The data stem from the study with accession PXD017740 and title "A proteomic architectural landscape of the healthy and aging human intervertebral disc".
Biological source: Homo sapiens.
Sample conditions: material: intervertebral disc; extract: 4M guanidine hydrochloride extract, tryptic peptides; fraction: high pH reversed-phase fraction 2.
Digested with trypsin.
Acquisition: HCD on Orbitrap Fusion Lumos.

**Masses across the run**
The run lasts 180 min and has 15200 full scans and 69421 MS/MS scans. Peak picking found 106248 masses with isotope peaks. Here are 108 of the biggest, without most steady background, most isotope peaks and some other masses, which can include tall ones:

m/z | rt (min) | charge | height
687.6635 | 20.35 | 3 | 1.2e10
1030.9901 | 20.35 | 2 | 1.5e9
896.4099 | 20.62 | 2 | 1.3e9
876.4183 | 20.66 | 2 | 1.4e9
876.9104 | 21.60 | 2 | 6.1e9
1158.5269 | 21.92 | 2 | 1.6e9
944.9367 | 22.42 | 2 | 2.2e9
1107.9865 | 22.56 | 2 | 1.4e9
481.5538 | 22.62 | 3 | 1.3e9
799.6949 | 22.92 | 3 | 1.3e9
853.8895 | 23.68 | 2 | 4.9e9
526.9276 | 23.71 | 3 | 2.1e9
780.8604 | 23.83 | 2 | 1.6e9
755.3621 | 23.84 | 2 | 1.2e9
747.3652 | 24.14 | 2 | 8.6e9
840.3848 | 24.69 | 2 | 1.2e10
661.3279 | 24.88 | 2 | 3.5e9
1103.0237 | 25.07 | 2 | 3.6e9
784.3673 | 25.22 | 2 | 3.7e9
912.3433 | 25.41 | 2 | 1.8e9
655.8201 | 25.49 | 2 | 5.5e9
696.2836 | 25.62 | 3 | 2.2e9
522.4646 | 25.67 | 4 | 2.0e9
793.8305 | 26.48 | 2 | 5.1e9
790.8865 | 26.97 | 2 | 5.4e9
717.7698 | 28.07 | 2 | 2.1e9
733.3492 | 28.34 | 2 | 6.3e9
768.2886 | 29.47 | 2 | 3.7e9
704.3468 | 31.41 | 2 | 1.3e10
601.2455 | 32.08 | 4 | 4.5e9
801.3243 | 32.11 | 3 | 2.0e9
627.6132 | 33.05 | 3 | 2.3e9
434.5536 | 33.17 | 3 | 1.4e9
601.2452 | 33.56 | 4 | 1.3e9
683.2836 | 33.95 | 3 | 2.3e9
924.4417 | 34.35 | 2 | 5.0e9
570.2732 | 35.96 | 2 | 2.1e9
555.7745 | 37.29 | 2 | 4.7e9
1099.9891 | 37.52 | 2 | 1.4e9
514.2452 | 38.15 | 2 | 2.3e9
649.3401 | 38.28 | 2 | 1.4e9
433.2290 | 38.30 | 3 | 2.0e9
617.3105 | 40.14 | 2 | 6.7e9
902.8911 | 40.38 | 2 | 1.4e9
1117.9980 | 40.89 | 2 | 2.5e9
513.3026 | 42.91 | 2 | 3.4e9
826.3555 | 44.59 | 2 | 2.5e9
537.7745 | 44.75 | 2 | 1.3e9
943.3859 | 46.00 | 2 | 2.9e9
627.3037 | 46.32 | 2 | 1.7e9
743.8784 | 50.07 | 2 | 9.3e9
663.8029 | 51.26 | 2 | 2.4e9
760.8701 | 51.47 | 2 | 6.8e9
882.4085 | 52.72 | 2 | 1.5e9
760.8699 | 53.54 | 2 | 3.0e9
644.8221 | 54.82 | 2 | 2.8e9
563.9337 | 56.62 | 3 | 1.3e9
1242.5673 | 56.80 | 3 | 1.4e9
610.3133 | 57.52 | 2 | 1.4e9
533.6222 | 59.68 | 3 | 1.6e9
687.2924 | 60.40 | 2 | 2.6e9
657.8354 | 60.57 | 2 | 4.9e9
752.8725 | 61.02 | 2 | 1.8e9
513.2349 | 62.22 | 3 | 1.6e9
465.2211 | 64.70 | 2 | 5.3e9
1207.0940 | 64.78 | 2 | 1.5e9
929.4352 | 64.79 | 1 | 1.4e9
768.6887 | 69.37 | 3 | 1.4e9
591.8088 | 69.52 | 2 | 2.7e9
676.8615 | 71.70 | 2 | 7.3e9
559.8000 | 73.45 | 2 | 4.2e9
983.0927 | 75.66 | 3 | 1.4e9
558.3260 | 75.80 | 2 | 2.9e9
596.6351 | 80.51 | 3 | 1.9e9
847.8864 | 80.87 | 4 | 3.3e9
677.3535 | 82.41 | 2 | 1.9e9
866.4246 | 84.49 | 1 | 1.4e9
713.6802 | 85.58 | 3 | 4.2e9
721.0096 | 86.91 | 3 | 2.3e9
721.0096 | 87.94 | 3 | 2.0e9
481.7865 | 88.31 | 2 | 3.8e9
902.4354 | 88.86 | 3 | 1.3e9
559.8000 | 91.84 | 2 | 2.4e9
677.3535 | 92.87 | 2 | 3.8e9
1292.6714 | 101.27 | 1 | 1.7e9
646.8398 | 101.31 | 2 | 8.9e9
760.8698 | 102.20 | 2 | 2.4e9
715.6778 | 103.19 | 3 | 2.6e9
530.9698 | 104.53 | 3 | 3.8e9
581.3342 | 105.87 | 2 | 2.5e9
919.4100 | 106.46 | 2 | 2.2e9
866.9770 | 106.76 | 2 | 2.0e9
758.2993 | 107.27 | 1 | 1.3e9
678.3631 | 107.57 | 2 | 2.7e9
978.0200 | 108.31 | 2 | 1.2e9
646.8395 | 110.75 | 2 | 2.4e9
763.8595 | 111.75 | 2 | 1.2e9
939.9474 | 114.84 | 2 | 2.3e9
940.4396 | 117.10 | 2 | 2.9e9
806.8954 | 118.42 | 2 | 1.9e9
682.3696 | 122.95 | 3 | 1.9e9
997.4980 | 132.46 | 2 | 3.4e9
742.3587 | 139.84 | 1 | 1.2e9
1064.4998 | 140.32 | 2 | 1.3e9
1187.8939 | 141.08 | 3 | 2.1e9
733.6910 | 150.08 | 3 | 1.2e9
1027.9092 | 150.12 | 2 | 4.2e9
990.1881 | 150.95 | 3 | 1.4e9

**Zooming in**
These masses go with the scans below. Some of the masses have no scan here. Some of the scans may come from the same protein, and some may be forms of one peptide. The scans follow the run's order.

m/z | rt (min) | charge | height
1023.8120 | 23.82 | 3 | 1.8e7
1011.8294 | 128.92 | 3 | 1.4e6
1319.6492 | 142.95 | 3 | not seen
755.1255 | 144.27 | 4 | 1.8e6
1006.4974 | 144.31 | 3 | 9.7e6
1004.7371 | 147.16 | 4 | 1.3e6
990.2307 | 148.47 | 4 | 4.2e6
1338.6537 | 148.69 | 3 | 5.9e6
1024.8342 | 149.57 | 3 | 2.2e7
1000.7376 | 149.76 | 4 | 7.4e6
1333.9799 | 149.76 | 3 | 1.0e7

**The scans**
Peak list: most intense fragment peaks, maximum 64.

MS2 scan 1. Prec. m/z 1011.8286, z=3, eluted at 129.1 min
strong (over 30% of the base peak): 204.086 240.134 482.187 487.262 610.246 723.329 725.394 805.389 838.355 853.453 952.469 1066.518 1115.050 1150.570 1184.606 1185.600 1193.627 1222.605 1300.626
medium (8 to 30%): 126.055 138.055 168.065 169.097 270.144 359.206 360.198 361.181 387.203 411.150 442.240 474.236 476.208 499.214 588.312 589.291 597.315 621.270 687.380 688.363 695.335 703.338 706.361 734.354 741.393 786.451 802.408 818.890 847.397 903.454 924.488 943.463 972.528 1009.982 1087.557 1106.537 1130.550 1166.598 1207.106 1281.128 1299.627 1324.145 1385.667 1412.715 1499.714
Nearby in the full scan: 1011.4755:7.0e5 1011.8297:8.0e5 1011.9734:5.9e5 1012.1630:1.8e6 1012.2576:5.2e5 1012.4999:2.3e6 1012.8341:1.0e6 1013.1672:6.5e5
Assignments:
- 359.206: y3 +SPR
- 487.262: y4 +Q
- 703.338: y6 +TD
- 802.408: y7 +V
- 903.454: y8 +T
- 1066.518: y9 +Y
- 1222.605: y11 +GV
- 1385.667: y12 +Y
- 1499.714: y13 +N
- 818.890: y14++ +H
- 847.397: y15++ +G
- 952.469: y17++ +PL
- 1009.982: y18++ +D
- 1115.050: y20++ +PL
- 1150.570: y21++ +A
- 1207.106: y22++ +L
- 1324.145: y24++ +SM(+15.99)
- 169.097: b2 +PA
- 240.134: b3 +A
- 387.203: b4 +F
- 474.236: b5 +S
- 621.270: b6 +M(+15.99)
- 734.354: b7 +L
- 805.389: b8 +A
- 1130.550: b11 +PLD
- 943.463: y17-H2O++
- 1106.537: y20-NH3++
- 741.393: b8-CH4SO
- 706.361: a7
Top candidate: PAAFSM(+15.99)LAPLDPLGHNYGVYTVTDQSPR, very high, 99%

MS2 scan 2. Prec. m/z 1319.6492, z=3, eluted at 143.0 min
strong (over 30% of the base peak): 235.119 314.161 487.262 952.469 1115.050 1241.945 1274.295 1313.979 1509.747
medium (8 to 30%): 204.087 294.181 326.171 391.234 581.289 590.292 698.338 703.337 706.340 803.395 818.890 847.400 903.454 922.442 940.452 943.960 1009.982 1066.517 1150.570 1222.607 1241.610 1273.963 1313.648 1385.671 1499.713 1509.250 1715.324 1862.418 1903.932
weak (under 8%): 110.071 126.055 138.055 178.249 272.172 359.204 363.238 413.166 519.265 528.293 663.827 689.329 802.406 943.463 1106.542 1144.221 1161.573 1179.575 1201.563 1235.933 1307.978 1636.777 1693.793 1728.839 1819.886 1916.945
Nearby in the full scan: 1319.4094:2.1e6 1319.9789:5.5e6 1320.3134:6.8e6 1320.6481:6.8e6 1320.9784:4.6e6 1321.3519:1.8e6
Compared with scan 1, the neutral mass is about 923.46 Da heavier. Recurring here: that scan's y12, y13, y14++, y15++, y17++, y18++, y20++ and y21++. Shifted by that mass: that scan's b8 to 1728.839 (b17 here).
Assignments:
- 272.172: y2 +PR
- 359.204: y3 +S
- 487.262: y4 +Q
- 703.337: y6 +TD
- 802.406: y7 +V
- 903.454: y8 +T
- 1066.517: y9 +Y
- 1222.607: y11 +GV
- 1385.671: y12 +Y
- 1499.713: y13 +N
- 1636.777: y14 +H
- 818.890: y14++
- 1693.793: y15 +G
- 847.400: y15++
- 1903.932: y17 +PL
- 952.469: y17++
- 1009.982: y18++ +D
- 1115.050: y20++ +PL
- 1150.570: y21++ +A
- 1509.250: y28++
- 1715.324: y32++
- 1241.610: y35+++ +PPV
- 1273.963: y36+++ +P
- 235.119: b2 +HP
- 528.293: b5 +PPV
- 940.452: b9
- 1179.575: b12 +PAA
- 590.292: b12++
- 663.827: b13++ +F
- 1728.839: b17
- 943.463: y17-H2O++
- 943.960: y17-NH3++
- 1106.542: y20-NH3++
- 314.161: b3-H2O
- 922.442: b9-H2O
- 1161.573: b12-H2O
- 581.289: b12-H2O++
- 698.338: b14-H2O++
- 1313.648: precursor-H2O+++
- 1313.979: precursor-NH3+++
- 294.181: internal PPV
- 326.171: internal PLD
- 391.234: internal PPPV
- 413.166: internal PAED
- 519.265: internal PLGHN
- 110.071: H immonium
- 1241.945: y35+++ iso1
- 1274.295: y36+++ iso1
- 1509.747: y28++ iso1
Top candidate: HPPPVPAEDPAAFSMLAPLDPLGHNYGVYTVTDQSPR, very high, 99%

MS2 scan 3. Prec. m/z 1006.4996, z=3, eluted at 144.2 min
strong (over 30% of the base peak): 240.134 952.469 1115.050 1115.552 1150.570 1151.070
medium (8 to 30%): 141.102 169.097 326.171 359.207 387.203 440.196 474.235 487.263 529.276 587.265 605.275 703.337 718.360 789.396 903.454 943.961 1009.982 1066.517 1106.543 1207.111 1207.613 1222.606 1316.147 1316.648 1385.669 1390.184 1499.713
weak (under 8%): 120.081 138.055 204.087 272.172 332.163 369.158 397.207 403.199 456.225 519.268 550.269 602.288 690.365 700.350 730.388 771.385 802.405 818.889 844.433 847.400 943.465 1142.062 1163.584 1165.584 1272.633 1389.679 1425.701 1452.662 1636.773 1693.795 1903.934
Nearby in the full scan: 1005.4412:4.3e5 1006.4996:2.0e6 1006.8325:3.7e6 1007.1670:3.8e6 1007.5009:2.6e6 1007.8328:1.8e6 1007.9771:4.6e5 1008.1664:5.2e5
Against scan 1, the neutral mass is about 15.99 Da lighter. Recurring here: that scan's y13, y14++, y15++, y17++, y18++, y20++, y21++ and y22++. Shifted by that mass, divided by the ion's charge: scan 1's b6 to 605.275, b7 to 718.360, b8 to 789.396, y24++ to 1316.147.
Assignments:
- 272.172: y2 +PR
- 359.207: y3 +S
- 487.263: y4 +Q
- 602.288: y5 +D
- 703.337: y6 +T
- 802.405: y7 +V
- 903.454: y8 +T
- 1066.517: y9 +Y
- 1165.584: y10 +V
- 1222.606: y11 +G
- 1385.669: y12 +Y
- 1499.713: y13 +N
- 1636.773: y14 +H
- 818.889: y14++
- 1693.795: y15 +G
- 847.400: y15++
- 1903.934: y17 +PL
- 952.469: y17++
- 1009.982: y18++ +D
- 1115.050: y20++ +PL
- 1150.570: y21++ +A
- 1207.111: y22++ +L
- 1272.633: y23++ +M
- 1316.147: y24++ +S
- 1389.679: y25++ +F
- 169.097: b2 +PA
- 240.134: b3 +A
- 387.203: b4 +F
- 474.235: b5 +S
- 605.275: b6 +M
- 718.360: b7 +L
- 789.396: b8 +A
- 943.465: y17-H2O++
- 943.961: y17-NH3++
- 1106.543: y20-NH3++
- 1142.062: y21-NH3++
- 456.225: b5-H2O
- 587.265: b6-H2O
- 700.350: b7-H2O
- 771.385: b8-H2O
- 141.102: a2
- 690.365: a7
- 326.171: internal PLD
- 332.163: internal SML
- 397.207: internal APLD
- 403.199: internal SMLA
- 519.268: internal PLGHN
- 120.081: F immonium
- 1115.552: y20++ iso1
- 1151.070: y21++ iso1
- 1207.613: y22++ iso1
- 1316.648: y24++ iso1
- 1390.184: y25++ iso1
Top candidate: PAAFSMLAPLDPLGHNYGVYTVTDQSPR, very high, 99%

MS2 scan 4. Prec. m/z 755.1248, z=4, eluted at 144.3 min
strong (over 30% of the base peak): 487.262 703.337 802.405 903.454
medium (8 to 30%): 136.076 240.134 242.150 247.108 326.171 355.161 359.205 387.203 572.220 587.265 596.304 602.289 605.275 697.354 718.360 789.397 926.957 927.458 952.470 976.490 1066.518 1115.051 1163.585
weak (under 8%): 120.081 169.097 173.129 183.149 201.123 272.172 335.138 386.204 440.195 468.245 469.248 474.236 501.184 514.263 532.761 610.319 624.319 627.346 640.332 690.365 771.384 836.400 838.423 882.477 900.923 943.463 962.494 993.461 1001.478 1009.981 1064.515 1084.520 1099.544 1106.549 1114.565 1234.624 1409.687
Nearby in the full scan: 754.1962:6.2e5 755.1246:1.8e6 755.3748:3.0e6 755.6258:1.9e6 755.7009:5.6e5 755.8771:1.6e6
Same neutral mass as scan 3, at another charge and at about the same time. The peaks in common include scan 3's y5, y6, y7, y8, y9, y17++, y18++ and y20++.
Assignments:
- 272.172: y2 +PR
- 359.205: y3 +S
- 487.262: y4 +Q
- 602.289: y5 +D
- 703.337: y6 +T
- 802.405: y7 +V
- 903.454: y8 +T
- 1066.518: y9 +Y
- 952.470: y17++
- 1009.981: y18++ +D
- 1115.051: y20++ +PL
- 169.097: b2 +PA
- 240.134: b3 +A
- 387.203: b4 +F
- 474.236: b5 +S
- 605.275: b6 +M
- 718.360: b7 +L
- 789.397: b8 +A
- 1114.565: b11 +PLD
- 926.957: b18++
- 976.490: b19++ +V
- 469.248: y4-H2O
- 943.463: y17-H2O++
- 1001.478: y18-NH3++
- 587.265: b6-H2O
- 771.384: b8-H2O
- 1099.544: b21-H2O++
- 690.365: a7
- 173.129: internal TV-CO
- 201.123: internal TV
- 326.171: internal PLD
- 335.138: internal NYG
- 120.081: F immonium
- 136.076: Y immonium
- 927.458: b18++ iso1
Top candidate: PAAFSMLAPLDPLGHNYGVYTVTDQSPR, very high, 99%

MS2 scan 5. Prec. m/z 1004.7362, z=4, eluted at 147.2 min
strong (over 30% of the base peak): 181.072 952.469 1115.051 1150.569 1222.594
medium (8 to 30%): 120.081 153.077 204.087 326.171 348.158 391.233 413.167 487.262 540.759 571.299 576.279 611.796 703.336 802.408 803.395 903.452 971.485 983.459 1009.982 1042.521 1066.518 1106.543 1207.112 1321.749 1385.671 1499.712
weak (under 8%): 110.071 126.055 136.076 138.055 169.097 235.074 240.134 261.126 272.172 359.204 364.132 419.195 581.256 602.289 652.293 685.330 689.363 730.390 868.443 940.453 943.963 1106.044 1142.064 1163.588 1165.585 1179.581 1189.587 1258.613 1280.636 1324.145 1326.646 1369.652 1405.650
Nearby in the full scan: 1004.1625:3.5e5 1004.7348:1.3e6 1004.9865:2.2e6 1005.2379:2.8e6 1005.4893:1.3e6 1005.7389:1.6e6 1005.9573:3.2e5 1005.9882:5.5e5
Relative to scan 2, the neutral mass is about 58.99 Da heavier. The peaks in common include that scan's y8, y9, y12, y13, y17++, y18++, y20++ and y21++.
Assignments:
- 272.172: y2 +PR
- 359.204: y3 +S
- 487.262: y4 +Q
- 602.289: y5 +D
- 703.336: y6 +T
- 802.408: y7 +V
- 903.452: y8 +T
- 1066.518: y9 +Y
- 1165.585: y10 +V
- 1385.671: y12 +YG
- 1499.712: y13 +N
- 952.469: y17++
- 1009.982: y18++ +D
- 1115.051: y20++ +PL
- 1150.569: y21++ +A
- 1207.112: y22++ +L
- 1280.636: y23++ +M(+15.99)
- 1324.145: y24++ +S
- 181.072: b1 +(+43.01)-H
- 571.299: b5
- 983.459: b9
- 540.759: b10++ +P
- 576.279: b11++ +A
- 1222.594: b12 +A
- 611.796: b12++
- 1369.652: b13 +F
- 685.330: b13++
- 943.963: y17-NH3++
- 1106.044: y20-H2O++
- 1106.543: y20-NH3++
- 1142.064: y21-NH3++
- 153.077: a1
- 169.097: internal PA
- 235.074: internal SM(+15.99)
- 240.134: internal PAA
- 261.126: internal M(+15.99)L
- 326.171: internal PLD
- 348.158: internal SM(+15.99)L
- 391.233: internal PPPV
- 413.167: internal PAED
- 419.195: internal SM(+15.99)LA
- 581.256: internal PAEDPA
- 110.071: H immonium
- 120.081: F immonium
- 136.076: Y immonium
Top candidate: (+43.01)-HPPPVPAEDPAAFSM(+15.99)LAPLDPLGHNYGVYTVTDQSPR, high, 85% / another sequence or form, very low, 15%

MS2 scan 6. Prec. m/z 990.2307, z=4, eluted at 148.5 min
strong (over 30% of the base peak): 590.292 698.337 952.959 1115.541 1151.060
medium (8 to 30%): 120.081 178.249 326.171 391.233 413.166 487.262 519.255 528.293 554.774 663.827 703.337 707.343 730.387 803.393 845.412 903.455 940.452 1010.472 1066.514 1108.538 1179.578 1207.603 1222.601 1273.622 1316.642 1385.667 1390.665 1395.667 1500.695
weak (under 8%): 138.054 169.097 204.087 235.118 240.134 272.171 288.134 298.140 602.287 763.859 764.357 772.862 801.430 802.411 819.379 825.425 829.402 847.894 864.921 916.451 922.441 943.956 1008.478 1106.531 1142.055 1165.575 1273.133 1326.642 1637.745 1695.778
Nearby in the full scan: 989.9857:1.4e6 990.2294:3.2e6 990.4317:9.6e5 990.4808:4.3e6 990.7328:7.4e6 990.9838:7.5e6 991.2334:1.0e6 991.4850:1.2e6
Compared with scan 2, the neutral mass is about 0.97 Da heavier. Shared peaks include that scan's y2, y4, y6, y7, y8, y9, y11 and y12. Moved by the same mass, divided by the ion's charge: that scan's y13 to 1500.695, y14 to 1637.745, y14++ to 819.379, y15++ to 847.894, y17++ to 952.959.
Assignments:
- 272.171: y2 +PR
- 487.262: y4 +QS
- 602.287: y5 +D
- 703.337: y6 +T
- 802.411: y7 +V
- 903.455: y8 +T
- 1066.514: y9 +Y
- 1165.575: y10 +V
- 1222.601: y11 +G
- 1385.667: y12 +Y
- 1500.695: y13 +N(+0.98)
- 1637.745: y14 +H
- 819.379: y14++
- 847.894: y15++ +G
- 952.959: y17++ +PL
- 1010.472: y18++ +D
- 1115.541: y20++ +PL
- 1151.060: y21++ +A
- 1207.603: y22++ +L
- 1273.133: y23++ +M
- 1316.642: y24++ +S
- 235.118: b2 +HP
- 528.293: b5 +PPV
- 825.425: b8 +PAE
- 940.452: b9 +D
- 519.255: b10++ +P
- 1108.538: b11 +A
- 554.774: b11++
- 1179.578: b12 +A
- 590.292: b12++
- 1326.642: b13 +F
- 663.827: b13++
- 707.343: b14++ +S
- 772.862: b15++ +M
- 829.402: b16++ +L
- 864.921: b17++ +A
- 943.956: y17-H2O++
- 1106.531: y20-H2O++
- 1142.055: y21-H2O++
- 922.441: b9-H2O
- 1395.667: b14-H2O
- 698.337: b14-H2O++
- 763.859: b15-H2O++
- 169.097: internal PA
- 240.134: internal PAA
- 298.140: internal PAE
- 326.171: internal PLD
- 391.233: internal PPPV
- 413.166: internal PAED
- 120.081: F immonium
- 764.357: b15-H2O++ iso1
Top candidate: HPPPVPAEDPAAFSMLAPLDPLGHN(+0.98)YGVYTVTDQSPR, very high, 99%

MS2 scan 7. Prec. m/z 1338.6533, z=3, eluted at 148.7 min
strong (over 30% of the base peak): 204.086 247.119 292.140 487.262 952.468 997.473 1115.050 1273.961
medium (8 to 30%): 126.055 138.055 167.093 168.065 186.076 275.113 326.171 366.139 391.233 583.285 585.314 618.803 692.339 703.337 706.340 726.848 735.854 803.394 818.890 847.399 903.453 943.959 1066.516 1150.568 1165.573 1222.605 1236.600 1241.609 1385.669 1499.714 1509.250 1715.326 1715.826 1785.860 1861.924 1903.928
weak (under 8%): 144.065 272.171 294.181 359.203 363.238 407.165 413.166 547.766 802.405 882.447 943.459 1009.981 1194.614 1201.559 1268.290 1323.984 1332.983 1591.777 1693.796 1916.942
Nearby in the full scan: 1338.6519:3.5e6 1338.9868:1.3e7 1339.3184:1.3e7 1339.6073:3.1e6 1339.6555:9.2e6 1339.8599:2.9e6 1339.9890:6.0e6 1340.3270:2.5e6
Against scan 2, this peptide measures about 57.01 Da heavier. Recurring here: scan 2's y17++, y18++, y20++, y21++, y28++, y32++, y35+++ and y36+++. Shifted by that mass, divided by the ion's charge: that scan's b5 to 585.314, b9 to 997.473, b12 to 1236.600, b12++ to 618.803, b13++ to 692.339.
Assignments:
- 272.171: y2 +PR
- 359.203: y3 +S
- 487.262: y4 +Q
- 703.337: y6 +TD
- 802.405: y7 +V
- 903.453: y8 +T
- 1066.516: y9 +Y
- 1222.605: y11 +GV
- 1385.669: y12 +Y
- 1499.714: y13 +N
- 818.890: y14++ +H
- 1693.796: y15 +G
- 847.399: y15++
- 1903.928: y17 +PL
- 952.468: y17++
- 1009.981: y18++ +D
- 1115.050: y20++ +PL
- 1150.568: y21++ +A
- 1509.250: y28++
- 1715.326: y32++
- 1861.924: y35++ +PPV
- 1241.609: y35+++
- 1273.961: y36+++ +P
- 292.140: b2 +H(+57.02)P
- 585.314: b5 +PPV
- 882.447: b8 +PAE
- 997.473: b9 +D
- 547.766: b10++ +P
- 1165.573: b11 +A
- 583.285: b11++
- 1236.600: b12 +A
- 618.803: b12++
- 692.339: b13++ +F
- 735.854: b14++ +S
- 1785.860: b17 +MLA
- 943.459: y17-H2O++
- 943.959: y17-NH3++
- 726.848: b14-H2O++
- 167.093: a1
- 1332.983: precursor-NH3+++
- 294.181: internal PPV
- 326.171: internal PLD
- 391.233: internal PPPV
- 413.166: internal PAED
- 1715.826: y32++ iso1
Top candidate: H(+57.02)PPPVPAEDPAAFSMLAPLDPLGHNYGVYTVTDQSPR, moderate, 65% / another sequence or form, very low, 35%

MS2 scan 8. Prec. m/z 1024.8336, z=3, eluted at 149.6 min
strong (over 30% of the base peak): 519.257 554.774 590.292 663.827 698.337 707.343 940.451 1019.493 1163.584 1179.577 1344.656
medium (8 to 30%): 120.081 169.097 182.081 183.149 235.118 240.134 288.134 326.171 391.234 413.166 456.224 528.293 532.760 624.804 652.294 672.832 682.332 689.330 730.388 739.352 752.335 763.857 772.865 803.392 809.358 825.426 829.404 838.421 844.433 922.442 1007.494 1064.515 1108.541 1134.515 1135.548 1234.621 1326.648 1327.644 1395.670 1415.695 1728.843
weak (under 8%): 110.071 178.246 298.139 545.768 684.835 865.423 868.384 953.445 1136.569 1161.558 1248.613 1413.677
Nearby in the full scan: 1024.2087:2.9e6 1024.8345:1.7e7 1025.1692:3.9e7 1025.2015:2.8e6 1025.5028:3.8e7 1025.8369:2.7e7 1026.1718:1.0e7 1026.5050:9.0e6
Relative to scan 2, the neutral mass is about 884.45 Da lighter. Shared peaks include that scan's b2, b5, b9, b12, b12++, b13++ and b17. Moved by the same mass, divided by the ion's charge: scan 2's y14 to 752.335 (y6 here), y15 to 809.358 (y7 here), y17 to 1019.493 (y9 here), y20++ to 672.832 (y12++ here).
Assignments:
- 182.081: y1 +Y
- 752.335: y6
- 809.358: y7 +G
- 922.442: y8 +L
- 1019.493: y9 +P
- 1134.515: y10 +D
- 1344.656: y12 +PL
- 672.832: y12++
- 1415.695: y13 +A
- 235.118: b2 +HP
- 528.293: b5 +PPV
- 825.426: b8 +PAE
- 940.451: b9 +D
- 519.257: b10++ +P
- 1108.541: b11 +A
- 554.774: b11++
- 1179.577: b12 +A
- 590.292: b12++
- 1326.648: b13 +F
- 663.827: b13++
- 1413.677: b14 +S
- 707.343: b14++
- 772.865: b15++ +M
- 829.404: b16++ +L
- 1728.843: b17 +A
- 865.423: y16-NH3++
- 545.768: b11-H2O++
- 1161.558: b12-H2O
- 1395.670: b14-H2O
- 698.337: b14-H2O++
- 763.857: b15-H2O++
- 169.097: internal PA
- 240.134: internal PAA
- 298.139: internal PAE
- 326.171: internal PLD
- 391.234: internal PPPV
- 413.166: internal PAED
- 682.332: internal PLGHNY
- 110.071: H immonium
- 120.081: F immonium
- 1327.644: b13 iso1
Top candidate: HPPPVPAEDPAAFSMLAPLDPLGHNYGVY, very high, 99%

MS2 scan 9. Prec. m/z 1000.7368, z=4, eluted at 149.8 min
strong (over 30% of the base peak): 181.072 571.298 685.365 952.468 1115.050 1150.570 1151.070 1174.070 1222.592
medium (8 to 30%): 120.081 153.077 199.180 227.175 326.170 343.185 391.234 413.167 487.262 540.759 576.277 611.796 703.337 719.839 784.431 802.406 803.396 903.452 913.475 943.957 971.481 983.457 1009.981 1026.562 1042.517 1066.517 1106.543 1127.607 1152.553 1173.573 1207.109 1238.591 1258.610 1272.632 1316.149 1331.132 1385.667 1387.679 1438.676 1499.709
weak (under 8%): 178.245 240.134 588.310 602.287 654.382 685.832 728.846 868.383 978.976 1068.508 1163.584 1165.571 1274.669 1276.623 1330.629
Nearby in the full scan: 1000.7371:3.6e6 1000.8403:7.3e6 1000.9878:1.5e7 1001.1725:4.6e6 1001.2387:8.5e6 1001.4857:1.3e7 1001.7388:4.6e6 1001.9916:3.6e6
Against scan 5, the neutral mass is about 16.00 Da lighter. The peaks in common include scan 5's y9, y12, y13, y17++, y18++, y20++, y21++ and y22++. Shifted by that mass, divided by the ion's charge: that scan's y23++ to 1272.632, y24++ to 1316.149.
Assignments:
- 487.262: y4
- 602.287: y5 +D
- 703.337: y6 +T
- 802.406: y7 +V
- 903.452: y8 +T
- 1066.517: y9 +Y
- 1385.667: y12 +YGV
- 1499.709: y13 +N
- 952.468: y17++
- 1009.981: y18++ +D
- 1115.050: y20++ +PL
- 1150.570: y21++ +A
- 1207.109: y22++ +L
- 1272.632: y23++ +M
- 1316.149: y24++ +S
- 181.072: b1 +(+43.01)-H
- 571.298: b5
- 983.457: b9
- 540.759: b10++ +P
- 576.277: b11++ +A
- 1222.592: b12 +A
- 611.796: b12++
- 728.846: b14++ +FS
- 943.957: y17-NH3++
- 1106.543: y20-NH3++
- 1438.676: b14-H2O
- 719.839: b14-H2O++
- 1173.573: b23-H2O++
- 153.077: a1
- 240.134: internal PAA
- 326.170: internal PLD
- 391.234: internal PPPV
- 413.167: internal PAED
- 120.081: F immonium
- 1151.070: y21++ iso1
- 1174.070: b23-H2O++ iso1
Top candidate: (+43.01)-HPPPVPAEDPAAFSMLAPLDPLGHNYGVYTVTDQSPR, high, 90%

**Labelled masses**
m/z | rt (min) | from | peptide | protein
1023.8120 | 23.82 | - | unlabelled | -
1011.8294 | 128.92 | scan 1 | PAAFSM(+15.99)LAPLDPLGHNYGVYTVTDQSPR | CILP2
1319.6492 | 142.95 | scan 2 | HPPPVPAEDPAAFSMLAPLDPLGHNYGVYTVTDQSPR | CILP2
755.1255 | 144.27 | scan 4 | PAAFSMLAPLDPLGHNYGVYTVTDQSPR | CILP2
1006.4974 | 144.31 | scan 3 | PAAFSMLAPLDPLGHNYGVYTVTDQSPR | CILP2
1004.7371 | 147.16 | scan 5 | (+43.01)-HPPPVPAEDPAAFSM(+15.99)LAPLDPLGHNYGVYTVTDQSPR | CILP2
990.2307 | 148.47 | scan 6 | HPPPVPAEDPAAFSMLAPLDPLGHN(+0.98)YGVYTVTDQSPR | CILP2
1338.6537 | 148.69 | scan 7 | H(+57.02)PPPVPAEDPAAFSMLAPLDPLGHNYGVYTVTDQSPR (uncertain) | CILP2, if the peptide is right
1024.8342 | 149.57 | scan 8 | HPPPVPAEDPAAFSMLAPLDPLGHNYGVY | CILP2
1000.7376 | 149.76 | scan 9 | (+43.01)-HPPPVPAEDPAAFSMLAPLDPLGHNYGVYTVTDQSPR | CILP2
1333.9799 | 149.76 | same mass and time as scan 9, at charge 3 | (+43.01)-HPPPVPAEDPAAFSMLAPLDPLGHNYGVYTVTDQSPR | CILP2

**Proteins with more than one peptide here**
- Scans 1, 2, 3, 4, 5, 6, 8 and 9: 3 peptides of Cartilage intermediate layer protein 2 (CILP2, Q8IUL8). These scans cover residues 1034-1070 of its 1156 residues. Scan 7 may belong here too.